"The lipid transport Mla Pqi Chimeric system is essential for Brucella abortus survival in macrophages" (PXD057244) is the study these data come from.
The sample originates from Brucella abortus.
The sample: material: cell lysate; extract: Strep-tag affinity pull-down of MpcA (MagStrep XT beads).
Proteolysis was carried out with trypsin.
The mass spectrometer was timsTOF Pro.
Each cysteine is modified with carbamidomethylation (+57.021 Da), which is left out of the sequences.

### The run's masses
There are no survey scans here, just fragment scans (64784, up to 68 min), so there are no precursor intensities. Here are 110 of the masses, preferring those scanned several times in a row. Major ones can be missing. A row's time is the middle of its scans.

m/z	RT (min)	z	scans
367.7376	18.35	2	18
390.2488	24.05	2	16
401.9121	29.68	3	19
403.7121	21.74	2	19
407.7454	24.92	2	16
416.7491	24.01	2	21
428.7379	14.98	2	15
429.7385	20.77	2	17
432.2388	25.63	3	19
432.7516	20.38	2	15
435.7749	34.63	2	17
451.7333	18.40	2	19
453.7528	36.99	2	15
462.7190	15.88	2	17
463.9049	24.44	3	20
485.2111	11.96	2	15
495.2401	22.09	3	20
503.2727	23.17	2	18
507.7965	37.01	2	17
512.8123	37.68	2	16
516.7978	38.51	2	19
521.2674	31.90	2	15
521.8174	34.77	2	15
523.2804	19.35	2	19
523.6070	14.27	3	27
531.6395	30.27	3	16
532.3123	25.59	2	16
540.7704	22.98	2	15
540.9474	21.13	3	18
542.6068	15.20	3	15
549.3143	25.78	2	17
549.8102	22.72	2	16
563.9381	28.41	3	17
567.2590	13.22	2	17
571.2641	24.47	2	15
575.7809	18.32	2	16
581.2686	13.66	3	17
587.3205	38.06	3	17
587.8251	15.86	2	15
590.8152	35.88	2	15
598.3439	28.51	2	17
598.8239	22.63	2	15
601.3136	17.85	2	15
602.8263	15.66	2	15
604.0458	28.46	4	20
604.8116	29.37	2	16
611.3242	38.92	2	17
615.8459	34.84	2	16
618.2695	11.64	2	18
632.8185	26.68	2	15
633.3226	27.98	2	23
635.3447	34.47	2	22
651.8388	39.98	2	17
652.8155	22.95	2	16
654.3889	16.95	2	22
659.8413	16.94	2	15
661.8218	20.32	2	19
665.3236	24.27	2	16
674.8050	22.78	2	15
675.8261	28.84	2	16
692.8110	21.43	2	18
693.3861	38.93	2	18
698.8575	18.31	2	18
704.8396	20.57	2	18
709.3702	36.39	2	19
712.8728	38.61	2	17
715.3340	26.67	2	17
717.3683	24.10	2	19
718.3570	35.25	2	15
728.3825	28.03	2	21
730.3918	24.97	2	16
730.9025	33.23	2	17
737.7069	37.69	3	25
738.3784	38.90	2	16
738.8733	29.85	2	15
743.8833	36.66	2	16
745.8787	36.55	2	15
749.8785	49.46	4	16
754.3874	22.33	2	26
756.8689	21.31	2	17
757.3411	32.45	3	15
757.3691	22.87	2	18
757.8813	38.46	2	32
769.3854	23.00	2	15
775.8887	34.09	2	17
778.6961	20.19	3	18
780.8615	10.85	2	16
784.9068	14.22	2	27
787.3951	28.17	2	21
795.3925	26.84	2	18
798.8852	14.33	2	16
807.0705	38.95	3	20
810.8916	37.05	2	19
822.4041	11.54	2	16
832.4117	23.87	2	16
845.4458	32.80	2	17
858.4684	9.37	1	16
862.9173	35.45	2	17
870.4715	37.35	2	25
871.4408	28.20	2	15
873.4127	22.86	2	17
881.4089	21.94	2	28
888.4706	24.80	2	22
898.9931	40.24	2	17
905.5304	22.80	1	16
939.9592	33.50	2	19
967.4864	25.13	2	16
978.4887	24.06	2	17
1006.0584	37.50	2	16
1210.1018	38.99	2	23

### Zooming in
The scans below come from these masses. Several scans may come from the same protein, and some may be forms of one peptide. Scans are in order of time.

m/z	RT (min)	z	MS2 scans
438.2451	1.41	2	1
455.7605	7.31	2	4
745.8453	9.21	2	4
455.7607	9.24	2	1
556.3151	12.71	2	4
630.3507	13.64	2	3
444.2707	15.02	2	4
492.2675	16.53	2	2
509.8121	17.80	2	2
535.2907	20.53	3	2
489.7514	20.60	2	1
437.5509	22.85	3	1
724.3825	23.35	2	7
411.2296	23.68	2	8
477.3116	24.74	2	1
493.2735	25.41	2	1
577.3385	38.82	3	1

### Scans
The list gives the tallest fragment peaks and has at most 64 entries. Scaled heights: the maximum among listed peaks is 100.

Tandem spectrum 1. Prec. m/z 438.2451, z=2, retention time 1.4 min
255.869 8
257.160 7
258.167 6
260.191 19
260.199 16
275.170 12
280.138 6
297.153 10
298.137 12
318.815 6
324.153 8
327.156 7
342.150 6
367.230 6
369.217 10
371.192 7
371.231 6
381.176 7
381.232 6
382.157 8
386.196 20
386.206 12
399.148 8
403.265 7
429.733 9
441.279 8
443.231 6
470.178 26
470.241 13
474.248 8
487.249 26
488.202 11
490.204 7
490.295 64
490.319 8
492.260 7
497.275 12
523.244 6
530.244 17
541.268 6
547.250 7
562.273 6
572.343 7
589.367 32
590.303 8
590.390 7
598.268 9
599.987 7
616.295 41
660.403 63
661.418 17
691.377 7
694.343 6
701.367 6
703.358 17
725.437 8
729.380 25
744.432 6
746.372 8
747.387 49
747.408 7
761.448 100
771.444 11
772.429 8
Likeliest peptide: KGEATEIK (confidence 95%)
Source protein: UDP-N-acetylmuramate--L-alanine ligase (murC, Q57C79)
Fragment ions:
255.869 8 unassigned
257.160 7 unassigned
258.167 6 unassigned
260.191 19 unassigned
260.199 16 y2
275.170 12 unassigned
280.138 6 unassigned
297.153 10 b3-H2O
298.137 12 b3-NH3
318.815 6 unassigned
324.153 8 unassigned
327.156 7 unassigned
342.150 6 unassigned
367.230 6 unassigned
369.217 10 unassigned
371.192 7 unassigned
371.231 6 y3-H2O
381.176 7 unassigned
381.232 6 unassigned
382.157 8 unassigned
386.196 20 unassigned
386.206 12 b4
399.148 8 unassigned
403.265 7 unassigned
429.733 9 p-NH3^2
441.279 8 unassigned
443.231 6 unassigned
470.178 26 unassigned
470.241 13 unassigned
474.248 8 unassigned
487.249 26 b5
488.202 11 unassigned
490.204 7 unassigned
490.295 64 y4
490.319 8 unassigned
492.260 7 unassigned
497.275 12 unassigned
523.244 6 unassigned
530.244 17 unassigned
541.268 6 unassigned
547.250 7 unassigned
562.273 6 unassigned
572.343 7 unassigned
589.367 32 unassigned
590.303 8 unassigned
590.390 7 unassigned
598.268 9 unassigned
599.987 7 unassigned
616.295 41 b6
660.403 63 unassigned
661.418 17 unassigned
691.377 7 unassigned
694.343 6 unassigned
701.367 6 unassigned
703.358 17 unassigned
725.437 8 unassigned
729.380 25 b7
744.432 6 unassigned
746.372 8 unassigned
747.387 49 y7
747.408 7 unassigned
761.448 100 unassigned
771.444 11 unassigned
772.429 8 unassigned
Probable second peptide in the scan: ITAVSQKK, 2+, precursor 437.77. Ions: 403.27 y3 | 589.37 y5 | 660.40 y6 | 761.45 y7

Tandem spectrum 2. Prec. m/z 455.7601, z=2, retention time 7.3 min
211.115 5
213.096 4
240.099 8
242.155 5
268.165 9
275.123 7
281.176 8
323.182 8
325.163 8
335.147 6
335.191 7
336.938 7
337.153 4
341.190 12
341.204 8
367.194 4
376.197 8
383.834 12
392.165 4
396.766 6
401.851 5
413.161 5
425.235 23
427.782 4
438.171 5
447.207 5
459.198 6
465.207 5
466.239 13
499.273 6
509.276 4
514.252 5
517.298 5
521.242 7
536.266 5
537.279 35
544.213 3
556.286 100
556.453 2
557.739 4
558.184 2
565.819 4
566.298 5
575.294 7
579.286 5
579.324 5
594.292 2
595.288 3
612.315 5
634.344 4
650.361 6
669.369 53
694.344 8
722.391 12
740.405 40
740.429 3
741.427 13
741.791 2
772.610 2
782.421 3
Likeliest peptide: AVAIGGTHGK (confidence 90%)
Source protein: UDP-N-acetylmuramate--L-alanine ligase (murC, Q57C79)
Fragment ions:
211.115 5 unassigned
213.096 4 unassigned
240.099 8 unassigned
242.155 5 b3
268.165 9 unassigned
275.123 7 unassigned
281.176 8 unassigned
323.182 8 y3-H2O
325.163 8 unassigned
335.147 6 unassigned
335.191 7 y7^2
336.938 7 unassigned
337.153 4 unassigned
341.190 12 y3
341.204 8 unassigned
367.194 4 unassigned
376.197 8 unassigned
383.834 12 unassigned
392.165 4 unassigned
396.766 6 unassigned
401.851 5 unassigned
413.161 5 unassigned
425.235 23 unassigned
427.782 4 unassigned
438.171 5 unassigned
447.207 5 unassigned
459.198 6 unassigned
465.207 5 unassigned
466.239 13 unassigned
499.273 6 unassigned
509.276 4 unassigned
514.252 5 unassigned
517.298 5 unassigned
521.242 7 unassigned
536.266 5 unassigned
537.279 35 unassigned
544.213 3 unassigned
556.286 100 y6
556.453 2 unassigned
557.739 4 unassigned
558.184 2 unassigned
565.819 4 unassigned
566.298 5 unassigned
575.294 7 unassigned
579.286 5 unassigned
579.324 5 unassigned
594.292 2 unassigned
595.288 3 unassigned
612.315 5 unassigned
634.344 4 unassigned
650.361 6 unassigned
669.369 53 y7
694.344 8 unassigned
722.391 12 y8-H2O
740.405 40 y8
740.429 3 unassigned
741.427 13 unassigned
741.791 2 unassigned
772.610 2 unassigned
782.421 3 unassigned

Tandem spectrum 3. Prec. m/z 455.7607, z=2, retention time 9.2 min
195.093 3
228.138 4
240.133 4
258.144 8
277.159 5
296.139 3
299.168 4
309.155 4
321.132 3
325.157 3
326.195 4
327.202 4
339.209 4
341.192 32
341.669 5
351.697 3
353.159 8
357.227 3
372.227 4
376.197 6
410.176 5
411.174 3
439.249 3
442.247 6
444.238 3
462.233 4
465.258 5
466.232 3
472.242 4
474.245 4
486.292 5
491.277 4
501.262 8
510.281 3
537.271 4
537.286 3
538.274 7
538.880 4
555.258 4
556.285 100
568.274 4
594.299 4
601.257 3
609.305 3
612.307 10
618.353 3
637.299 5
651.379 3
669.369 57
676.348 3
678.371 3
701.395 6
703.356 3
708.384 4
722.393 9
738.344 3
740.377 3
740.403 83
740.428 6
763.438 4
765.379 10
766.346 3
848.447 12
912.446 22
The same precursor as scan 2, but 2 min later. Shared peaks include that scan's y3, y6, y7 and y8.
Likeliest peptide: AVAIGGTHGK (confidence 99%)
Source protein: UDP-N-acetylmuramate--L-alanine ligase (murC, Q57C79)
Fragment ions:
195.093 3 unassigned
228.138 4 unassigned
240.133 4 unassigned
258.144 8 unassigned
277.159 5 unassigned
296.139 3 unassigned
299.168 4 unassigned
309.155 4 unassigned
321.132 3 unassigned
325.157 3 unassigned
326.195 4 unassigned
327.202 4 unassigned
339.209 4 unassigned
341.192 32 y3
341.669 5 unassigned
351.697 3 unassigned
353.159 8 int GGTH
357.227 3 unassigned
372.227 4 unassigned
376.197 6 unassigned
410.176 5 unassigned
411.174 3 unassigned
439.249 3 unassigned
442.247 6 y4
444.238 3 unassigned
462.233 4 unassigned
465.258 5 unassigned
466.232 3 unassigned
472.242 4 unassigned
474.245 4 unassigned
486.292 5 unassigned
491.277 4 unassigned
501.262 8 unassigned
510.281 3 unassigned
537.271 4 unassigned
537.286 3 unassigned
538.274 7 y6-H2O
538.880 4 unassigned
555.258 4 unassigned
556.285 100 y6
568.274 4 unassigned
594.299 4 unassigned
601.257 3 unassigned
609.305 3 unassigned
612.307 10 unassigned
618.353 3 unassigned
637.299 5 unassigned
651.379 3 unassigned
669.369 57 y7
676.348 3 unassigned
678.371 3 unassigned
701.395 6 unassigned
703.356 3 unassigned
708.384 4 unassigned
722.393 9 y8-H2O
738.344 3 unassigned
740.377 3 unassigned
740.403 83 y8
740.428 6 unassigned
763.438 4 unassigned
765.379 10 unassigned
766.346 3 unassigned
848.447 12 unassigned
912.446 22 unassigned

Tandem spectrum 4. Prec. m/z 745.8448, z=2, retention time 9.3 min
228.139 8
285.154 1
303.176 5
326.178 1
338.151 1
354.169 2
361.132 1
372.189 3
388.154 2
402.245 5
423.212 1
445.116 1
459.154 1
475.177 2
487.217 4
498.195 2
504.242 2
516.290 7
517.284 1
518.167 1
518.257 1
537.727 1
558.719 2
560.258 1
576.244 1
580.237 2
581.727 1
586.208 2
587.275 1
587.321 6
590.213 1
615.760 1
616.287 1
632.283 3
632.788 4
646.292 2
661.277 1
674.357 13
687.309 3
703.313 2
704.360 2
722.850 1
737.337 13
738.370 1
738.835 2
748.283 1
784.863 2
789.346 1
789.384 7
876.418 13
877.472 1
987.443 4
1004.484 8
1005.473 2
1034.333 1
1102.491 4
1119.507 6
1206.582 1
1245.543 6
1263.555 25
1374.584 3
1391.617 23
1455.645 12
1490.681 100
Likeliest peptide: VQGSDQSDSANVQR (confidence 99%)
Source protein: UDP-N-acetylmuramate--L-alanine ligase (murC, Q57C79)
Fragment ions:
228.139 8 unassigned
285.154 1 b3
303.176 5 y2
326.178 1 unassigned
338.151 1 unassigned
354.169 2 unassigned
361.132 1 unassigned
372.189 3 b4
388.154 2 unassigned
402.245 5 y3
423.212 1 unassigned
445.116 1 unassigned
459.154 1 unassigned
475.177 2 unassigned
487.217 4 b5
498.195 2 unassigned
504.242 2 unassigned
516.290 7 y4
517.284 1 unassigned
518.167 1 unassigned
518.257 1 unassigned
537.727 1 unassigned
558.719 2 unassigned
560.258 1 y10^2
576.244 1 unassigned
580.237 2 unassigned
581.727 1 unassigned
586.208 2 unassigned
587.275 1 unassigned
587.321 6 y5
590.213 1 unassigned
615.760 1 unassigned
616.287 1 unassigned
632.283 3 y12^2
632.788 4 y12^2 13C
646.292 2 unassigned
661.277 1 unassigned
674.357 13 y6
687.309 3 y13-H2O^2
703.313 2 unassigned
704.360 2 unassigned
722.850 1 unassigned
737.337 13 p-NH3^2
738.370 1 unassigned
738.835 2 unassigned
748.283 1 unassigned
784.863 2 unassigned
789.346 1 unassigned
789.384 7 y7
876.418 13 y8
877.472 1 unassigned
987.443 4 y9-NH3
1004.484 8 y9
1005.473 2 unassigned
1034.333 1 unassigned
1102.491 4 y10-NH3
1119.507 6 y10
1206.582 1 unassigned
1245.543 6 y12-H2O
1263.555 25 y12
1374.584 3 y13-NH3
1391.617 23 y13
1455.645 12 unassigned
1490.681 100 p

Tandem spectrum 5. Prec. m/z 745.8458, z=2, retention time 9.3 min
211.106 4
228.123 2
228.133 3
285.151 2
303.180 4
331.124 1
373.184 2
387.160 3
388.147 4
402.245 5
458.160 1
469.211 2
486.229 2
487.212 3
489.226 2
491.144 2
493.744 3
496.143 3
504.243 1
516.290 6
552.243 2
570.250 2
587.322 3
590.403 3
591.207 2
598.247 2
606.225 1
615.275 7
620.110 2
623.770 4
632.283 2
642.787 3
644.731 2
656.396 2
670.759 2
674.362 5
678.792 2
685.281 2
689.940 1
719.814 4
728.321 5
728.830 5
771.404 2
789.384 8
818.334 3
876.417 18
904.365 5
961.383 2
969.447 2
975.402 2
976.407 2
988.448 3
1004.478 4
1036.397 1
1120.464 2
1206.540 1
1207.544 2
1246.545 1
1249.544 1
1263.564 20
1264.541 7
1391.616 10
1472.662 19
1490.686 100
Same precursor as scan 4 and at about the same time. Recurring here: scan 4's y5, y6, y7, y8, y9, y12, y12^2 and y13.
Likeliest peptide: VQGSDQSDSANVQR (confidence 99%)
Source protein: UDP-N-acetylmuramate--L-alanine ligase (murC, Q57C79)
Fragment ions:
211.106 4 b2-NH3
228.123 2 unassigned
228.133 3 b2
285.151 2 b3
303.180 4 y2
331.124 1 int SDQ
373.184 2 unassigned
387.160 3 unassigned
388.147 4 int QGSD
402.245 5 y3
458.160 1 unassigned
469.211 2 b5-H2O
486.229 2 unassigned
487.212 3 b5
489.226 2 unassigned
491.144 2 unassigned
493.744 3 y9-H2O^2
496.143 3 unassigned
504.243 1 unassigned
516.290 6 y4
552.243 2 unassigned
570.250 2 unassigned
587.322 3 y5
590.403 3 unassigned
591.207 2 unassigned
598.247 2 b6-NH3
606.225 1 unassigned
615.275 7 b6
620.110 2 unassigned
623.770 4 y12-NH3^2
632.283 2 y12^2
642.787 3 unassigned
644.731 2 unassigned
656.396 2 unassigned
670.759 2 unassigned
674.362 5 y6
678.792 2 unassigned
685.281 2 b7-NH3
689.940 1 unassigned
719.814 4 unassigned
728.321 5 unassigned
728.830 5 unassigned
771.404 2 unassigned
789.384 8 y7
818.334 3 unassigned
876.417 18 y8
904.365 5 b9
961.383 2 unassigned
969.447 2 unassigned
975.402 2 b10
976.407 2 unassigned
988.448 3 unassigned
1004.478 4 y9
1036.397 1 unassigned
1120.464 2 unassigned
1206.540 1 y11
1207.544 2 y11 13C
1246.545 1 y12-NH3
1249.544 1 unassigned
1263.564 20 y12
1264.541 7 unassigned
1391.616 10 y13
1472.662 19 unassigned
1490.686 100 p

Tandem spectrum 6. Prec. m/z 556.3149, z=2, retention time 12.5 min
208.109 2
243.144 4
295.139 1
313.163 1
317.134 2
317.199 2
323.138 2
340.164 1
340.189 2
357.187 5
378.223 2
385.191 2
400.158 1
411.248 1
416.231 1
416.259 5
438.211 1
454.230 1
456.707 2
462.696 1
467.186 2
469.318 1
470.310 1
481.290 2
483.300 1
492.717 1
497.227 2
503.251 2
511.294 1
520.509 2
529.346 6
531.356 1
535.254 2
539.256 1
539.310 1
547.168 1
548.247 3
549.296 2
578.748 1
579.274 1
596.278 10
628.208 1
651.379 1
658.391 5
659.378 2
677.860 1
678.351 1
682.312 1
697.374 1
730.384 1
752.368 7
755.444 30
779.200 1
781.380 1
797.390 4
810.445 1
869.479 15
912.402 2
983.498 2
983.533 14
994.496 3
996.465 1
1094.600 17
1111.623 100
Likeliest peptide: KNNPELVAAR (confidence 99%)
Source protein: UDP-N-acetylmuramate--L-alanine ligase (murC, Q57C79)
Fragment ions:
208.109 2 unassigned
243.144 4 b2
295.139 1 unassigned
313.163 1 unassigned
317.134 2 unassigned
317.199 2 y3
323.138 2 unassigned
340.164 1 b3-NH3
340.189 2 int PEL
357.187 5 b3
378.223 2 y7^2
385.191 2 unassigned
400.158 1 unassigned
411.248 1 unassigned
416.231 1 unassigned
416.259 5 y4
438.211 1 unassigned
454.230 1 int NPEL
456.707 2 unassigned
462.696 1 unassigned
467.186 2 unassigned
469.318 1 unassigned
470.310 1 unassigned
481.290 2 unassigned
483.300 1 unassigned
492.717 1 unassigned
497.227 2 unassigned
503.251 2 unassigned
511.294 1 unassigned
520.509 2 unassigned
529.346 6 y5
531.356 1 unassigned
535.254 2 unassigned
539.256 1 unassigned
539.310 1 unassigned
547.168 1 unassigned
548.247 3 unassigned
549.296 2 unassigned
578.748 1 unassigned
579.274 1 unassigned
596.278 10 unassigned
628.208 1 unassigned
651.379 1 unassigned
658.391 5 y6
659.378 2 unassigned
677.860 1 unassigned
678.351 1 b6-H2O
682.312 1 unassigned
697.374 1 unassigned
730.384 1 unassigned
752.368 7 unassigned
755.444 30 y7
779.200 1 unassigned
781.380 1 unassigned
797.390 4 unassigned
810.445 1 unassigned
869.479 15 y8
912.402 2 unassigned
983.498 2 unassigned
983.533 14 y9
994.496 3 unassigned
996.465 1 unassigned
1094.600 17 unassigned
1111.623 100 p

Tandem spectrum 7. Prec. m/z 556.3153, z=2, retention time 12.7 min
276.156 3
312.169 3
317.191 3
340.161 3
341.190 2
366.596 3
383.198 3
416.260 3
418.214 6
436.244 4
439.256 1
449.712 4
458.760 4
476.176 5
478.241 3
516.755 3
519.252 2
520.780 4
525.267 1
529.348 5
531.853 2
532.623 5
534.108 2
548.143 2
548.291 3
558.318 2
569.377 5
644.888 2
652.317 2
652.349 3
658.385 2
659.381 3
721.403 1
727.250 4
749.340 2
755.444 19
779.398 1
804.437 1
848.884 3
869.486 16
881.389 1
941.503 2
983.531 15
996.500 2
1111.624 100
Same precursor as scan 6 and at about the same time. The peaks in common include that scan's y3, y4, y5, y6, y7, y8 and y9.
Likeliest peptide: KNNPELVAAR (confidence 99%)
Source protein: UDP-N-acetylmuramate--L-alanine ligase (murC, Q57C79)
Fragment ions:
276.156 3 unassigned
312.169 3 unassigned
317.191 3 y3
340.161 3 b3-NH3
341.190 2 unassigned
366.596 3 unassigned
383.198 3 unassigned
416.260 3 y4
418.214 6 unassigned
436.244 4 unassigned
439.256 1 int PELV
449.712 4 unassigned
458.760 4 unassigned
476.176 5 unassigned
478.241 3 unassigned
516.755 3 unassigned
519.252 2 unassigned
520.780 4 unassigned
525.267 1 unassigned
529.348 5 y5
531.853 2 unassigned
532.623 5 unassigned
534.108 2 unassigned
548.143 2 unassigned
548.291 3 unassigned
558.318 2 unassigned
569.377 5 unassigned
644.888 2 unassigned
652.317 2 unassigned
652.349 3 unassigned
658.385 2 y6
659.381 3 unassigned
721.403 1 unassigned
727.250 4 unassigned
749.340 2 unassigned
755.444 19 y7
779.398 1 unassigned
804.437 1 unassigned
848.884 3 unassigned
869.486 16 y8
881.389 1 unassigned
941.503 2 unassigned
983.531 15 y9
996.500 2 unassigned
1111.624 100 p

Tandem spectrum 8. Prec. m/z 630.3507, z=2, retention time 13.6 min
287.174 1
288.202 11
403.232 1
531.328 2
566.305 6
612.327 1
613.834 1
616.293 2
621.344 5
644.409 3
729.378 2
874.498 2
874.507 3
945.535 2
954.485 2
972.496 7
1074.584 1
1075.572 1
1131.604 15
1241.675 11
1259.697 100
Compared with scan 1, the neutral mass is about 384.21 Da heavier. The peaks in common include that scan's b6 and b7. Shifted by that mass: scan 1's y2 to 644.41 (y5 here), y4 to 874.50 (y7 here), y7 to 1131.60 (y10 here).
Likeliest peptide: KGEATEIKDLR (confidence 99%)
Source protein: UDP-N-acetylmuramate--L-alanine ligase (murC, Q57C79)
Fragment ions:
287.174 1 a3
288.202 11 y2
403.232 1 y3
531.328 2 y4
566.305 6 y10^2
612.327 1 unassigned
613.834 1 unassigned
616.293 2 b6
621.344 5 p-H2O^2
644.409 3 y5
729.378 2 b7
874.498 2 y7
874.507 3 unassigned
945.535 2 y8
954.485 2 b9-H2O
972.496 7 b9
1074.584 1 y9
1075.572 1 unassigned
1131.604 15 y10
1241.675 11 unassigned
1259.697 100 p

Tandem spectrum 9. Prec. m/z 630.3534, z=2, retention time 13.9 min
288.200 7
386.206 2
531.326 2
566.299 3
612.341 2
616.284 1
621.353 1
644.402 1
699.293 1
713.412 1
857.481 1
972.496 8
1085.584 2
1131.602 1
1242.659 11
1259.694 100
The same precursor as scan 8 and at about the same time. Recurring here: that scan's b6, b9, y2, y4, y5, y10 and y10^2.
Likeliest peptide: KGEATEIKDLR (confidence 99%)
Source protein: UDP-N-acetylmuramate--L-alanine ligase (murC, Q57C79)
Fragment ions:
288.200 7 y2
386.206 2 b4
531.326 2 y4
566.299 3 y10^2
612.341 2 unassigned
616.284 1 b6
621.353 1 p-H2O^2
644.402 1 y5
699.293 1 unassigned
713.412 1 unassigned
857.481 1 b8
972.496 8 b9
1085.584 2 b10
1131.602 1 y10
1242.659 11 unassigned
1259.694 100 p

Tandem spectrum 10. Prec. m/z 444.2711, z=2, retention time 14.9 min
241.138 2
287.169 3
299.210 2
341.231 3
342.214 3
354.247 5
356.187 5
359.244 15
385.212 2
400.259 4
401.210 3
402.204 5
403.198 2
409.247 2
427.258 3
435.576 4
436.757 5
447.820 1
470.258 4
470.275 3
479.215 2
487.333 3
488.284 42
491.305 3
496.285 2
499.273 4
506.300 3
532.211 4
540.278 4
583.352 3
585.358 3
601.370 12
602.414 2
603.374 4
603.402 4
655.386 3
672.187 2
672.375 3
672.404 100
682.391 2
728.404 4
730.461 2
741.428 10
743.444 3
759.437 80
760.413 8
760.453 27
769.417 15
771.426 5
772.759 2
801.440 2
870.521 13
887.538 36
Likeliest peptide: KSALEIAR (confidence 99%)
Source protein: MetC, cystathionine beta-lyase (metC, Q57E07)
Fragment ions:
241.138 2 unassigned
287.169 3 b3
299.210 2 unassigned
341.231 3 y3-H2O
342.214 3 y3-NH3
354.247 5 unassigned
356.187 5 unassigned
359.244 15 y3
385.212 2 unassigned
400.259 4 b4
401.210 3 unassigned
402.204 5 unassigned
403.198 2 unassigned
409.247 2 unassigned
427.258 3 int ALEI
435.576 4 unassigned
436.757 5 unassigned
447.820 1 unassigned
470.258 4 unassigned
470.275 3 y4-H2O
479.215 2 unassigned
487.333 3 unassigned
488.284 42 y4
491.305 3 unassigned
496.285 2 unassigned
499.273 4 unassigned
506.300 3 unassigned
532.211 4 unassigned
540.278 4 unassigned
583.352 3 y5-H2O
585.358 3 unassigned
601.370 12 y5
602.414 2 unassigned
603.374 4 unassigned
603.402 4 unassigned
655.386 3 y6-NH3
672.187 2 unassigned
672.375 3 unassigned
672.404 100 y6
682.391 2 unassigned
728.404 4 unassigned
730.461 2 unassigned
741.428 10 y7-H2O
743.444 3 unassigned
759.437 80 y7
760.413 8 unassigned
760.453 27 unassigned
769.417 15 unassigned
771.426 5 unassigned
772.759 2 unassigned
801.440 2 unassigned
870.521 13 unassigned
887.538 36 p

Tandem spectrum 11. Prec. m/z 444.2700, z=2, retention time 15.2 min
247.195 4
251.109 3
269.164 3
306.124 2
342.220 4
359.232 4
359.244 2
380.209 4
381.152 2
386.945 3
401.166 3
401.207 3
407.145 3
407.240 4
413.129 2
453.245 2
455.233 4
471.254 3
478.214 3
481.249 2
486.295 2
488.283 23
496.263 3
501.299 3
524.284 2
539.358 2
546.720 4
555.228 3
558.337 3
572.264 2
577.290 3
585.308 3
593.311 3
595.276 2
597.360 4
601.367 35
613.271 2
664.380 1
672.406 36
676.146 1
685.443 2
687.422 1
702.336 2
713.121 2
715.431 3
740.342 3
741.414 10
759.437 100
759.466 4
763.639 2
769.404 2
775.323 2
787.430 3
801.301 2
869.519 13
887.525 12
The same precursor as scan 10 and at about the same time. The peaks in common include that scan's y3, y4, y5, y6 and y7.
Likeliest peptide: KSALEIAR (confidence 99%)
Source protein: MetC, cystathionine beta-lyase (metC, Q57E07)
Fragment ions:
247.195 4 unassigned
251.109 3 unassigned
269.164 3 b3-H2O
306.124 2 unassigned
342.220 4 unassigned
359.232 4 unassigned
359.244 2 y3
380.209 4 unassigned
381.152 2 unassigned
386.945 3 unassigned
401.166 3 unassigned
401.207 3 unassigned
407.145 3 unassigned
407.240 4 unassigned
413.129 2 unassigned
453.245 2 unassigned
455.233 4 unassigned
471.254 3 y4-NH3
478.214 3 unassigned
481.249 2 unassigned
486.295 2 unassigned
488.283 23 y4
496.263 3 unassigned
501.299 3 unassigned
524.284 2 unassigned
539.358 2 unassigned
546.720 4 unassigned
555.228 3 unassigned
558.337 3 unassigned
572.264 2 unassigned
577.290 3 unassigned
585.308 3 unassigned
593.311 3 unassigned
595.276 2 unassigned
597.360 4 unassigned
601.367 35 y5
613.271 2 unassigned
664.380 1 unassigned
672.406 36 y6
676.146 1 unassigned
685.443 2 unassigned
687.422 1 unassigned
702.336 2 unassigned
713.121 2 unassigned
715.431 3 unassigned
740.342 3 unassigned
741.414 10 unassigned
759.437 100 y7
759.466 4 unassigned
763.639 2 unassigned
769.404 2 unassigned
775.323 2 unassigned
787.430 3 unassigned
801.301 2 unassigned
869.519 13 unassigned
887.525 12 unassigned

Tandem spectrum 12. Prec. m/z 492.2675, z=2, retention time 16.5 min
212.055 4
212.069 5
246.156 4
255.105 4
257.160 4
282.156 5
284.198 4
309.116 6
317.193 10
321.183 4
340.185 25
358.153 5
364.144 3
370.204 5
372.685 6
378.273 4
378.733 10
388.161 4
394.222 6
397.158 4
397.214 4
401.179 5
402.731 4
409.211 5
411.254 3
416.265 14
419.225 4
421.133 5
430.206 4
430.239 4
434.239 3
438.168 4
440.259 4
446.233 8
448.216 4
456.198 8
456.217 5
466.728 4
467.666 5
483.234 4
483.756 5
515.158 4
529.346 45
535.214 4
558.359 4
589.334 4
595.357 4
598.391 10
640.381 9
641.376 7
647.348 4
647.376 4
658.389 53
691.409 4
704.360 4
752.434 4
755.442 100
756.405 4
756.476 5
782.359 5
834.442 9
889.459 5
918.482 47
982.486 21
Compared with scan 6, the neutral mass is about 128.09 Da lighter. Recurring here: that scan's y3, y4, y5, y6 and y7.
Likeliest peptide: NNPELVAAR (confidence 99%)
Source protein: UDP-N-acetylmuramate--L-alanine ligase (murC, Q57C79)
Fragment ions:
212.055 4 unassigned
212.069 5 b2-NH3
246.156 4 y2
255.105 4 unassigned
257.160 4 unassigned
282.156 5 unassigned
284.198 4 int LVA
309.116 6 unassigned
317.193 10 y3
321.183 4 y6-NH3^2
340.185 25 int PEL
358.153 5 unassigned
364.144 3 unassigned
370.204 5 unassigned
372.685 6 unassigned
378.273 4 unassigned
378.733 10 unassigned
388.161 4 unassigned
394.222 6 unassigned
397.158 4 unassigned
397.214 4 unassigned
401.179 5 unassigned
402.731 4 unassigned
409.211 5 unassigned
411.254 3 unassigned
416.265 14 y4
419.225 4 unassigned
421.133 5 unassigned
430.206 4 unassigned
430.239 4 unassigned
434.239 3 unassigned
438.168 4 unassigned
440.259 4 unassigned
446.233 8 unassigned
448.216 4 unassigned
456.198 8 unassigned
456.217 5 unassigned
466.728 4 unassigned
467.666 5 unassigned
483.234 4 unassigned
483.756 5 p-NH3^2
515.158 4 unassigned
529.346 45 y5
535.214 4 unassigned
558.359 4 unassigned
589.334 4 unassigned
595.357 4 unassigned
598.391 10 unassigned
640.381 9 y6-H2O
641.376 7 unassigned
647.348 4 unassigned
647.376 4 unassigned
658.389 53 y6
691.409 4 unassigned
704.360 4 unassigned
752.434 4 unassigned
755.442 100 y7
756.405 4 unassigned
756.476 5 unassigned
782.359 5 unassigned
834.442 9 unassigned
889.459 5 unassigned
918.482 47 unassigned
982.486 21 unassigned

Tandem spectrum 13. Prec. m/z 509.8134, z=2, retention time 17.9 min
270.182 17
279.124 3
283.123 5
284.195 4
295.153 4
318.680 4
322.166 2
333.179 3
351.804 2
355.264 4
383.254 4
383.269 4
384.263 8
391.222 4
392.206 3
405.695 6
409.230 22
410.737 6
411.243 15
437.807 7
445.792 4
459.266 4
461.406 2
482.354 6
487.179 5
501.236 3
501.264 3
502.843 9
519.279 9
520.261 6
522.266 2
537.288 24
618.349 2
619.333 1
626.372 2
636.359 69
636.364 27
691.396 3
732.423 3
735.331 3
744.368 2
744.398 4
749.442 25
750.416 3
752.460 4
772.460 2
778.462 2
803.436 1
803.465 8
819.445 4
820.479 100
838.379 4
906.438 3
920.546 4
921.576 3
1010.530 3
Likeliest peptide: VVAIVQPHR (confidence 99%)
Source protein: UDP-N-acetylmuramate--L-alanine ligase (murC, Q57C79)
Fragment ions:
270.182 17 b3
279.124 3 unassigned
283.123 5 unassigned
284.195 4 int VAI
295.153 4 y2-NH3
318.680 4 y5^2
322.166 2 unassigned
333.179 3 unassigned
351.804 2 unassigned
355.264 4 unassigned
383.254 4 unassigned
383.269 4 b4
384.263 8 unassigned
391.222 4 y3-H2O
392.206 3 y3-NH3
405.695 6 unassigned
409.230 22 y3
410.737 6 y7^2
411.243 15 unassigned
437.807 7 unassigned
445.792 4 unassigned
459.266 4 unassigned
461.406 2 unassigned
482.354 6 unassigned
487.179 5 unassigned
501.236 3 unassigned
501.264 3 unassigned
502.843 9 unassigned
519.279 9 y4-H2O
520.261 6 y4-NH3
522.266 2 unassigned
537.288 24 y4
618.349 2 unassigned
619.333 1 y5-NH3
626.372 2 unassigned
636.359 69 y5
636.364 27 unassigned
691.396 3 unassigned
732.423 3 y6-NH3
735.331 3 unassigned
744.368 2 unassigned
744.398 4 unassigned
749.442 25 y6
750.416 3 unassigned
752.460 4 unassigned
772.460 2 unassigned
778.462 2 unassigned
803.436 1 unassigned
803.465 8 y7-NH3
819.445 4 unassigned
820.479 100 y7
838.379 4 unassigned
906.438 3 unassigned
920.546 4 unassigned
921.576 3 unassigned
1010.530 3 unassigned

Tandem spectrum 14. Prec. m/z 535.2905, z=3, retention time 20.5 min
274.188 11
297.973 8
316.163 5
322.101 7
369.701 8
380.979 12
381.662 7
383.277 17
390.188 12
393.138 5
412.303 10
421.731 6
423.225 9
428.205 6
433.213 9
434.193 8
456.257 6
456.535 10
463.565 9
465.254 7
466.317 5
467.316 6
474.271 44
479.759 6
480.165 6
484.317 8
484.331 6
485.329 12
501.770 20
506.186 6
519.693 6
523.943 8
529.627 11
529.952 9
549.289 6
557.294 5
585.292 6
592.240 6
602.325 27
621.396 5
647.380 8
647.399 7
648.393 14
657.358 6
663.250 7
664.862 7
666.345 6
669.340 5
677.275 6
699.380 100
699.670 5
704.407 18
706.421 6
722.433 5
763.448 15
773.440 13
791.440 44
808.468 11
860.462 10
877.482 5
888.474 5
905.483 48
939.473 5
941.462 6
Likeliest peptide: RIITYGSNPQAEVR (confidence 99%)
Source protein: UDP-N-acetylmuramate--L-alanine ligase (murC, Q57C79)
Fragment ions:
274.188 11 y2
297.973 8 unassigned
316.163 5 unassigned
322.101 7 unassigned
369.701 8 unassigned
380.979 12 unassigned
381.662 7 unassigned
383.277 17 b3
390.188 12 unassigned
393.138 5 unassigned
412.303 10 unassigned
421.731 6 unassigned
423.225 9 unassigned
428.205 6 unassigned
433.213 9 unassigned
434.193 8 unassigned
456.257 6 y4-H2O
456.535 10 unassigned
463.565 9 unassigned
465.254 7 unassigned
466.317 5 b4-H2O
467.316 6 unassigned
474.271 44 y4
479.759 6 unassigned
480.165 6 unassigned
484.317 8 b4
484.331 6 unassigned
485.329 12 unassigned
501.770 20 b9^2
506.186 6 unassigned
519.693 6 unassigned
523.943 8 unassigned
529.627 11 unassigned
529.952 9 unassigned
549.289 6 unassigned
557.294 5 b10-NH3^2
585.292 6 y5-NH3
592.240 6 unassigned
602.325 27 y5
621.396 5 unassigned
647.380 8 b5
647.399 7 unassigned
648.393 14 unassigned
657.358 6 unassigned
663.250 7 unassigned
664.862 7 unassigned
666.345 6 unassigned
669.340 5 unassigned
677.275 6 unassigned
699.380 100 y6
699.670 5 unassigned
704.407 18 b6
706.421 6 unassigned
722.433 5 unassigned
763.448 15 a7
773.440 13 b7-H2O
791.440 44 b7
808.468 11 unassigned
860.462 10 unassigned
877.482 5 unassigned
888.474 5 unassigned
905.483 48 b8
939.473 5 y9-H2O
941.462 6 unassigned

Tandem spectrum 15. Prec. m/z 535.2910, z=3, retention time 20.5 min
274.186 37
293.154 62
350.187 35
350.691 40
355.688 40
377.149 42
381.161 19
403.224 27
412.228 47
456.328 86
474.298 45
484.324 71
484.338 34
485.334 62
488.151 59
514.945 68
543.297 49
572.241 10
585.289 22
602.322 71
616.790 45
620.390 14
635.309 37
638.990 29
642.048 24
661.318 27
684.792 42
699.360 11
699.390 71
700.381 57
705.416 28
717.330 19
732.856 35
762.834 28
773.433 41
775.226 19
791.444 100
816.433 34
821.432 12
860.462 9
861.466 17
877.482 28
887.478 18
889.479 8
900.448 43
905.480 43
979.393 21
The same precursor as scan 14 and at about the same time. Shared peaks include scan 14's b4, b7, b8, y2, y5 and y6.
Likeliest peptide: RIITYGSNPQAEVR (confidence 99%)
Source protein: UDP-N-acetylmuramate--L-alanine ligase (murC, Q57C79)
Fragment ions:
274.186 37 y2
293.154 62 y5-NH3^2
350.187 35 y6^2
350.691 40 unassigned
355.688 40 unassigned
377.149 42 unassigned
381.161 19 unassigned
403.224 27 y3
412.228 47 unassigned
456.328 86 a4
474.298 45 unassigned
484.324 71 b4
484.338 34 unassigned
485.334 62 unassigned
488.151 59 unassigned
514.945 68 unassigned
543.297 49 unassigned
572.241 10 unassigned
585.289 22 y5-NH3
602.322 71 y5
616.790 45 unassigned
620.390 14 unassigned
635.309 37 unassigned
638.990 29 unassigned
642.048 24 unassigned
661.318 27 unassigned
684.792 42 unassigned
699.360 11 unassigned
699.390 71 y6
700.381 57 unassigned
705.416 28 unassigned
717.330 19 unassigned
732.856 35 unassigned
762.834 28 unassigned
773.433 41 b7-H2O
775.226 19 unassigned
791.444 100 b7
816.433 34 unassigned
821.432 12 unassigned
860.462 9 unassigned
861.466 17 unassigned
877.482 28 a8
887.478 18 b8-H2O
889.479 8 unassigned
900.448 43 y8
905.480 43 b8
979.393 21 unassigned

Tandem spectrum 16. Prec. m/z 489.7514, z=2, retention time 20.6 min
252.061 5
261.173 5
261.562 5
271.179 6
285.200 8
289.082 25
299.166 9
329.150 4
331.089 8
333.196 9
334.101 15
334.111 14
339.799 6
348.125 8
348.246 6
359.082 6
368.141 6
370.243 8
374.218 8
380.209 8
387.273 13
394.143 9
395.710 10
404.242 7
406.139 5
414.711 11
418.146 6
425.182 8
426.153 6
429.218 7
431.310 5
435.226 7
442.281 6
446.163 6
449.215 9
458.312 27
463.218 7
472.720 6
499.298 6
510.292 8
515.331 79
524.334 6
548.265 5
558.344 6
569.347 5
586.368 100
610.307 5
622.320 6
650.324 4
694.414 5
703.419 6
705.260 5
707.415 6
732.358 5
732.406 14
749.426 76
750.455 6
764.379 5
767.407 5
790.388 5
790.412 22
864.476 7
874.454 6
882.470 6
Likeliest peptide: NDYAGAVIR (confidence 99%)
Source protein: MetC, cystathionine beta-lyase (metC, Q57E07)
Fragment ions:
252.061 5 unassigned
261.173 5 unassigned
261.562 5 unassigned
271.179 6 y2-NH3
285.200 8 unassigned
289.082 25 unassigned
299.166 9 unassigned
329.150 4 unassigned
331.089 8 unassigned
333.196 9 unassigned
334.101 15 unassigned
334.111 14 unassigned
339.799 6 unassigned
348.125 8 unassigned
348.246 6 unassigned
359.082 6 unassigned
368.141 6 unassigned
370.243 8 y3-NH3
374.218 8 unassigned
380.209 8 unassigned
387.273 13 y3
394.143 9 unassigned
395.710 10 unassigned
404.242 7 unassigned
406.139 5 unassigned
414.711 11 unassigned
418.146 6 unassigned
425.182 8 unassigned
426.153 6 unassigned
429.218 7 unassigned
431.310 5 unassigned
435.226 7 unassigned
442.281 6 unassigned
446.163 6 b4-H2O
449.215 9 unassigned
458.312 27 y4
463.218 7 unassigned
472.720 6 unassigned
499.298 6 unassigned
510.292 8 unassigned
515.331 79 y5
524.334 6 unassigned
548.265 5 unassigned
558.344 6 unassigned
569.347 5 y6-NH3
586.368 100 y6
610.307 5 unassigned
622.320 6 unassigned
650.324 4 unassigned
694.414 5 unassigned
703.419 6 unassigned
705.260 5 unassigned
707.415 6 unassigned
732.358 5 unassigned
732.406 14 y7-NH3
749.426 76 y7
750.455 6 unassigned
764.379 5 unassigned
767.407 5 unassigned
790.388 5 unassigned
790.412 22 unassigned
864.476 7 unassigned
874.454 6 unassigned
882.470 6 unassigned

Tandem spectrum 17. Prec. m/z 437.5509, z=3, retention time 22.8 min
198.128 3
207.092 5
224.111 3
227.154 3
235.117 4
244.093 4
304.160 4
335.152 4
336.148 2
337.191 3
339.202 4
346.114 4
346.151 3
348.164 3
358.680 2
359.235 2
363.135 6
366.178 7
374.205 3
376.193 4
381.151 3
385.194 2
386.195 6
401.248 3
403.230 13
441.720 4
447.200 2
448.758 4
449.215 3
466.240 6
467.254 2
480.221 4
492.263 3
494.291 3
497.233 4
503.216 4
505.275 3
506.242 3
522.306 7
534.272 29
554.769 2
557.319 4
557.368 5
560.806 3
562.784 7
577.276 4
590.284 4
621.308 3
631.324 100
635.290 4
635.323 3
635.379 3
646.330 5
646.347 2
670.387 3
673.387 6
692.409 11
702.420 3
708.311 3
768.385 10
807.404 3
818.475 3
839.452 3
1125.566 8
Likeliest peptide: WLENHPMVER (confidence 99%)
Source protein: MetC, cystathionine beta-lyase (metC, Q57E07)
Fragment ions:
198.128 3 unassigned
207.092 5 unassigned
224.111 3 unassigned
227.154 3 unassigned
235.117 4 unassigned
244.093 4 int EN
304.160 4 y2
335.152 4 unassigned
336.148 2 unassigned
337.191 3 unassigned
339.202 4 unassigned
346.114 4 unassigned
346.151 3 unassigned
348.164 3 unassigned
358.680 2 unassigned
359.235 2 unassigned
363.135 6 unassigned
366.178 7 unassigned
374.205 3 unassigned
376.193 4 unassigned
381.151 3 int ENH
385.194 2 unassigned
386.195 6 unassigned
401.248 3 unassigned
403.230 13 y3
441.720 4 y7^2
447.200 2 unassigned
448.758 4 unassigned
449.215 3 unassigned
466.240 6 unassigned
467.254 2 unassigned
480.221 4 unassigned
492.263 3 unassigned
494.291 3 unassigned
497.233 4 y8-H2O^2
503.216 4 unassigned
505.275 3 unassigned
506.242 3 y8^2
522.306 7 unassigned
534.272 29 y4
554.769 2 unassigned
557.319 4 unassigned
557.368 5 unassigned
560.806 3 unassigned
562.784 7 y9^2
577.276 4 unassigned
590.284 4 unassigned
621.308 3 unassigned
631.324 100 y5
635.290 4 unassigned
635.323 3 unassigned
635.379 3 unassigned
646.330 5 unassigned
646.347 2 unassigned
670.387 3 unassigned
673.387 6 unassigned
692.409 11 unassigned
702.420 3 unassigned
708.311 3 unassigned
768.385 10 y6
807.404 3 unassigned
818.475 3 unassigned
839.452 3 unassigned
1125.566 8 unassigned

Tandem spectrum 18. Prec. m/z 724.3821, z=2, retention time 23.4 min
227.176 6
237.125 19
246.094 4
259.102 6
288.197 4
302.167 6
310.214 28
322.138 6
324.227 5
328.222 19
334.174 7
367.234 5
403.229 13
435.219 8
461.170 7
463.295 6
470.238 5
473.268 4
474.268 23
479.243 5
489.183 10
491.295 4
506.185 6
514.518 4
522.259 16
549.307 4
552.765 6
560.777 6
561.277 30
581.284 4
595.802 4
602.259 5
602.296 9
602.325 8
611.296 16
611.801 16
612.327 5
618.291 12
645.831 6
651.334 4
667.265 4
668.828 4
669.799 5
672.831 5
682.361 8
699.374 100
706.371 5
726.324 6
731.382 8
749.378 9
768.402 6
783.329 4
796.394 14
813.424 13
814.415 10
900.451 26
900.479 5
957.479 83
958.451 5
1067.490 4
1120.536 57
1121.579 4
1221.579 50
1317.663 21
Relative to scan 14, this peptide measures about 156.10 Da lighter. Recurring here: that scan's y4, y5 and y6. Shifted by that mass: that scan's b3 to 227.18 (b2 here), b4 to 328.22 (b3 here), b8 to 749.38 (b7 here).
Likeliest peptide: IITYGSNPQAEVR (confidence 99%)
Source protein: UDP-N-acetylmuramate--L-alanine ligase (murC, Q57C79)
Fragment ions:
227.176 6 b2
237.125 19 unassigned
246.094 4 unassigned
259.102 6 int GSN
288.197 4 unassigned
302.167 6 unassigned
310.214 28 b3-H2O
322.138 6 int TYG
324.227 5 unassigned
328.222 19 b3
334.174 7 unassigned
367.234 5 unassigned
403.229 13 y3
435.219 8 unassigned
461.170 7 unassigned
463.295 6 unassigned
470.238 5 y9-H2O^2
473.268 4 b4-H2O
474.268 23 y4
479.243 5 y9^2
489.183 10 unassigned
491.295 4 b4
506.185 6 unassigned
514.518 4 unassigned
522.259 16 unassigned
549.307 4 unassigned
552.765 6 unassigned
560.777 6 y10^2
561.277 30 unassigned
581.284 4 unassigned
595.802 4 unassigned
602.259 5 unassigned
602.296 9 y11-H2O^2
602.325 8 y5
611.296 16 y11^2
611.801 16 y11^2 13C
612.327 5 unassigned
618.291 12 unassigned
645.831 6 unassigned
651.334 4 unassigned
667.265 4 unassigned
668.828 4 unassigned
669.799 5 unassigned
672.831 5 unassigned
682.361 8 y6-NH3
699.374 100 y6
706.371 5 unassigned
726.324 6 unassigned
731.382 8 b7-H2O
749.378 9 b7
768.402 6 unassigned
783.329 4 unassigned
796.394 14 y7-NH3
813.424 13 y7
814.415 10 unassigned
900.451 26 y8
900.479 5 unassigned
957.479 83 y9
958.451 5 unassigned
1067.490 4 unassigned
1120.536 57 y10
1121.579 4 unassigned
1221.579 50 y11
1317.663 21 y12-NH3

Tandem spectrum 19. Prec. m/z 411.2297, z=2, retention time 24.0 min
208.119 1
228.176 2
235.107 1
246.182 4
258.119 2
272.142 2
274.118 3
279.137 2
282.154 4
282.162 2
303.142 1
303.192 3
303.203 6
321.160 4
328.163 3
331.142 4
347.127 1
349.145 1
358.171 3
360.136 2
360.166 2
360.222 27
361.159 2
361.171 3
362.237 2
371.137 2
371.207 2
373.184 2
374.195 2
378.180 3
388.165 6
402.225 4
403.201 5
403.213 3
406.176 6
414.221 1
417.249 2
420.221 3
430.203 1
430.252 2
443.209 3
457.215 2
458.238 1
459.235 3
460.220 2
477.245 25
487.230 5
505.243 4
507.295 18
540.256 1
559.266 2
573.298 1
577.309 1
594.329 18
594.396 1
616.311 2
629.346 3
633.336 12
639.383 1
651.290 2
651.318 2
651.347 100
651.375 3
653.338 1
Likeliest peptide: GLGSFGGVK (confidence 99%)
Source protein: UDP-N-acetylmuramate--L-alanine ligase (murC, Q57C79)
Fragment ions:
208.119 1 unassigned
228.176 2 unassigned
235.107 1 int SF
246.182 4 y2
258.119 2 unassigned
272.142 2 unassigned
274.118 3 unassigned
279.137 2 unassigned
282.154 4 unassigned
282.162 2 unassigned
303.142 1 unassigned
303.192 3 unassigned
303.203 6 y3
321.160 4 unassigned
328.163 3 unassigned
331.142 4 unassigned
347.127 1 unassigned
349.145 1 unassigned
358.171 3 unassigned
360.136 2 unassigned
360.166 2 unassigned
360.222 27 y4
361.159 2 unassigned
361.171 3 unassigned
362.237 2 unassigned
371.137 2 unassigned
371.207 2 unassigned
373.184 2 unassigned
374.195 2 unassigned
378.180 3 unassigned
388.165 6 unassigned
402.225 4 p-H2O^2
403.201 5 unassigned
403.213 3 unassigned
406.176 6 unassigned
414.221 1 unassigned
417.249 2 unassigned
420.221 3 unassigned
430.203 1 unassigned
430.252 2 unassigned
443.209 3 unassigned
457.215 2 unassigned
458.238 1 unassigned
459.235 3 unassigned
460.220 2 unassigned
477.245 25 unassigned
487.230 5 unassigned
505.243 4 unassigned
507.295 18 y5
540.256 1 unassigned
559.266 2 unassigned
573.298 1 unassigned
577.309 1 unassigned
594.329 18 y6
594.396 1 unassigned
616.311 2 unassigned
629.346 3 unassigned
633.336 12 y7-H2O
639.383 1 unassigned
651.290 2 unassigned
651.318 2 unassigned
651.347 100 y7
651.375 3 unassigned
653.338 1 unassigned

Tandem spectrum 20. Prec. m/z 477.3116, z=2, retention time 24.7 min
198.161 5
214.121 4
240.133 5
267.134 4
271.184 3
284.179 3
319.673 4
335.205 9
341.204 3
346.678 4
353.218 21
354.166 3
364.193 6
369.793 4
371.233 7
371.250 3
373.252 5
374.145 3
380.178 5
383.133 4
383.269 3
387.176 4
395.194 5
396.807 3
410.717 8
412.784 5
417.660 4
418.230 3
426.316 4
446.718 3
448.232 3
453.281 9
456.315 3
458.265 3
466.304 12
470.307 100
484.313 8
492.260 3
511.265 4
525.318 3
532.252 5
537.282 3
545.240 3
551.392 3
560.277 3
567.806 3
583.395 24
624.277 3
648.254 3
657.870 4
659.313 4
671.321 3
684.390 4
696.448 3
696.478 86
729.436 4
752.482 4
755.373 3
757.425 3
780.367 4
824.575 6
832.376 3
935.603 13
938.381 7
Likeliest peptide: EKLLPVVR (confidence 99%)
Source protein: UDP-N-acetylmuramate--L-alanine ligase (murC, Q57C79)
Fragment ions:
198.161 5 unassigned
214.121 4 unassigned
240.133 5 b2-H2O
267.134 4 unassigned
271.184 3 unassigned
284.179 3 unassigned
319.673 4 unassigned
335.205 9 unassigned
341.204 3 unassigned
346.678 4 unassigned
353.218 21 b3-H2O
354.166 3 unassigned
364.193 6 unassigned
369.793 4 unassigned
371.233 7 b3
371.250 3 unassigned
373.252 5 y3
374.145 3 unassigned
380.178 5 unassigned
383.133 4 unassigned
383.269 3 unassigned
387.176 4 unassigned
395.194 5 unassigned
396.807 3 unassigned
410.717 8 unassigned
412.784 5 y7^2
417.660 4 unassigned
418.230 3 unassigned
426.316 4 unassigned
446.718 3 unassigned
448.232 3 unassigned
453.281 9 y4-NH3
456.315 3 unassigned
458.265 3 unassigned
466.304 12 b4-H2O
470.307 100 y4
484.313 8 b4
492.260 3 unassigned
511.265 4 unassigned
525.318 3 unassigned
532.252 5 unassigned
537.282 3 unassigned
545.240 3 unassigned
551.392 3 unassigned
560.277 3 unassigned
567.806 3 unassigned
583.395 24 y5
624.277 3 unassigned
648.254 3 unassigned
657.870 4 unassigned
659.313 4 unassigned
671.321 3 unassigned
684.390 4 unassigned
696.448 3 unassigned
696.478 86 y6
729.436 4 unassigned
752.482 4 unassigned
755.373 3 unassigned
757.425 3 unassigned
780.367 4 unassigned
824.575 6 y7
832.376 3 unassigned
935.603 13 unassigned
938.381 7 unassigned

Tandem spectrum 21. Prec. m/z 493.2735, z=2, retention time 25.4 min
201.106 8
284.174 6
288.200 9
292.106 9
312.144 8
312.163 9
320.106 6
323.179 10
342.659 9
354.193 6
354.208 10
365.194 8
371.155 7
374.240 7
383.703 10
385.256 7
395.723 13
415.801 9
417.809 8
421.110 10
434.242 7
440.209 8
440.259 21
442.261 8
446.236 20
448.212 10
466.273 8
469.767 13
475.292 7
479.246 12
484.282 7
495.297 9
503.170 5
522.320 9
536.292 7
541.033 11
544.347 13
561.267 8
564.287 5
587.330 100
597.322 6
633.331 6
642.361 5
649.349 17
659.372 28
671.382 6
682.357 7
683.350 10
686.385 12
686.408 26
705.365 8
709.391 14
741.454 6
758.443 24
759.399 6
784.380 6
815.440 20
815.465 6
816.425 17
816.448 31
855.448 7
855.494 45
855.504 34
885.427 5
Likeliest peptide: GIEVFVGHK (confidence 80%); anything else (confidence 20%)
Source protein: UDP-N-acetylmuramate--L-alanine ligase (murC, Q57C79), if the peptide is right
Fragment ions:
201.106 8 unassigned
284.174 6 y2
288.200 9 unassigned
292.106 9 unassigned
312.144 8 unassigned
312.163 9 unassigned
320.106 6 unassigned
323.179 10 unassigned
342.659 9 unassigned
354.193 6 unassigned
354.208 10 unassigned
365.194 8 unassigned
371.155 7 unassigned
374.240 7 unassigned
383.703 10 unassigned
385.256 7 unassigned
395.723 13 unassigned
415.801 9 unassigned
417.809 8 unassigned
421.110 10 unassigned
434.242 7 unassigned
440.209 8 unassigned
440.259 21 y4
442.261 8 unassigned
446.236 20 unassigned
448.212 10 unassigned
466.273 8 unassigned
469.767 13 unassigned
475.292 7 unassigned
479.246 12 unassigned
484.282 7 unassigned
495.297 9 unassigned
503.170 5 unassigned
522.320 9 unassigned
536.292 7 unassigned
541.033 11 unassigned
544.347 13 unassigned
561.267 8 unassigned
564.287 5 unassigned
587.330 100 y5
597.322 6 unassigned
633.331 6 unassigned
642.361 5 unassigned
649.349 17 unassigned
659.372 28 unassigned
671.382 6 unassigned
682.357 7 unassigned
683.350 10 unassigned
686.385 12 unassigned
686.408 26 y6
705.365 8 unassigned
709.391 14 unassigned
741.454 6 unassigned
758.443 24 unassigned
759.399 6 unassigned
784.380 6 unassigned
815.440 20 y7
815.465 6 unassigned
816.425 17 unassigned
816.448 31 unassigned
855.448 7 unassigned
855.494 45 unassigned
855.504 34 unassigned
885.427 5 unassigned
Probable second peptide in the scan: MPVDQLGVK, 2+, precursor 493.77. Ions: 544.35 y5 | 659.37 y6 | 758.44 y7 | 855.49 y8

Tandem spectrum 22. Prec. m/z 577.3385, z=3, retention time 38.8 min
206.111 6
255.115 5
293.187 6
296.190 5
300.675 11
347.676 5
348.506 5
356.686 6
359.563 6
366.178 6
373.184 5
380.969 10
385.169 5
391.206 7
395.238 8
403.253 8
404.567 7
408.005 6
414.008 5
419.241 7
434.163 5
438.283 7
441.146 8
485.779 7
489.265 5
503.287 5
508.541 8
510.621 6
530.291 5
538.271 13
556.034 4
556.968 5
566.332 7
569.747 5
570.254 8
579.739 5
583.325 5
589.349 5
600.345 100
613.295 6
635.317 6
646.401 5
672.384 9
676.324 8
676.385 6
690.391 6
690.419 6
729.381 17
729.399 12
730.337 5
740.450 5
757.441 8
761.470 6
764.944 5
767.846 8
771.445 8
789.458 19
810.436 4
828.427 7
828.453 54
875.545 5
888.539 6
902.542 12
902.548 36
Likeliest peptide: LAPHGITVLVEPLNTR (confidence 99%)
Source protein: Hydroxypyruvate isomerase, hypothetical (BruAb2_0143, Q579U5)
Fragment ions:
206.111 6 unassigned
255.115 5 unassigned
293.187 6 unassigned
296.190 5 unassigned
300.675 11 y5^2
347.676 5 unassigned
348.506 5 unassigned
356.686 6 y6-NH3^2
359.563 6 unassigned
366.178 6 unassigned
373.184 5 y3-NH3
380.969 10 unassigned
385.169 5 unassigned
391.206 7 unassigned
395.238 8 b8^2
403.253 8 unassigned
404.567 7 unassigned
408.005 6 unassigned
414.008 5 unassigned
419.241 7 b4
434.163 5 unassigned
438.283 7 unassigned
441.146 8 unassigned
485.779 7 unassigned
489.265 5 unassigned
503.287 5 y4
508.541 8 unassigned
510.621 6 unassigned
530.291 5 unassigned
538.271 13 unassigned
556.034 4 unassigned
556.968 5 unassigned
566.332 7 unassigned
569.747 5 unassigned
570.254 8 unassigned
579.739 5 unassigned
583.325 5 y5-NH3
589.349 5 b6
600.345 100 y5
613.295 6 unassigned
635.317 6 unassigned
646.401 5 unassigned
672.384 9 b7-H2O
676.324 8 unassigned
676.385 6 unassigned
690.391 6 b7
690.419 6 unassigned
729.381 17 y6
729.399 12 unassigned
730.337 5 unassigned
740.450 5 unassigned
757.441 8 unassigned
761.470 6 unassigned
764.944 5 unassigned
767.846 8 unassigned
771.445 8 b8-H2O
789.458 19 b8
810.436 4 y7-H2O
828.427 7 unassigned
828.453 54 y7
875.545 5 unassigned
888.539 6 unassigned
902.542 12 unassigned
902.548 36 b9

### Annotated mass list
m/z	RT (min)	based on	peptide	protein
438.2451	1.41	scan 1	KGEATEIK	murC
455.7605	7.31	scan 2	AVAIGGTHGK	murC
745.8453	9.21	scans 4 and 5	VQGSDQSDSANVQR	murC
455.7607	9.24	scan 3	AVAIGGTHGK	murC
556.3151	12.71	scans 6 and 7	KNNPELVAAR	murC
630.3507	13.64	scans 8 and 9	KGEATEIKDLR	murC
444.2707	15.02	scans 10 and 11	KSALEIAR	metC
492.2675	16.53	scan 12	NNPELVAAR	murC
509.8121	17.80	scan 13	VVAIVQPHR	murC
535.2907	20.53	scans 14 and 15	RIITYGSNPQAEVR	murC
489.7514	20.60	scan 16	NDYAGAVIR	metC
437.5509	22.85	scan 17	WLENHPMVER	metC
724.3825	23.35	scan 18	IITYGSNPQAEVR	murC
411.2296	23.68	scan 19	GLGSFGGVK	murC
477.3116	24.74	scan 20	EKLLPVVR	murC
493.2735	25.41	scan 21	GIEVFVGHK (uncertain)	murC, if the peptide is right
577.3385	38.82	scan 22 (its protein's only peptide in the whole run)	LAPHGITVLVEPLNTR	Hydroxypyruvate isomerase, hypothetical (Q579U5) (rests on one peptide)

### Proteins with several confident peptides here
- Scans 1, 2, 3, 4, 5, 6, 7, 8, 9, 12, 13, 14, 15, 18, 19 and 20: 11 peptides of UDP-N-acetylmuramate--L-alanine ligase (murC, Q57C79). These scans cover residues 34-47, 78-95, 109-118, 234-247, 268-278, 310-318 and 361-369 of its 471 residues. Scan 21 may belong here too.
- Scans 10, 11, 16 and 17: 3 peptides of MetC, cystathionine beta-lyase (metC, Q57E07). These scans cover residues 258-275 and 349-357 of its 379 residues.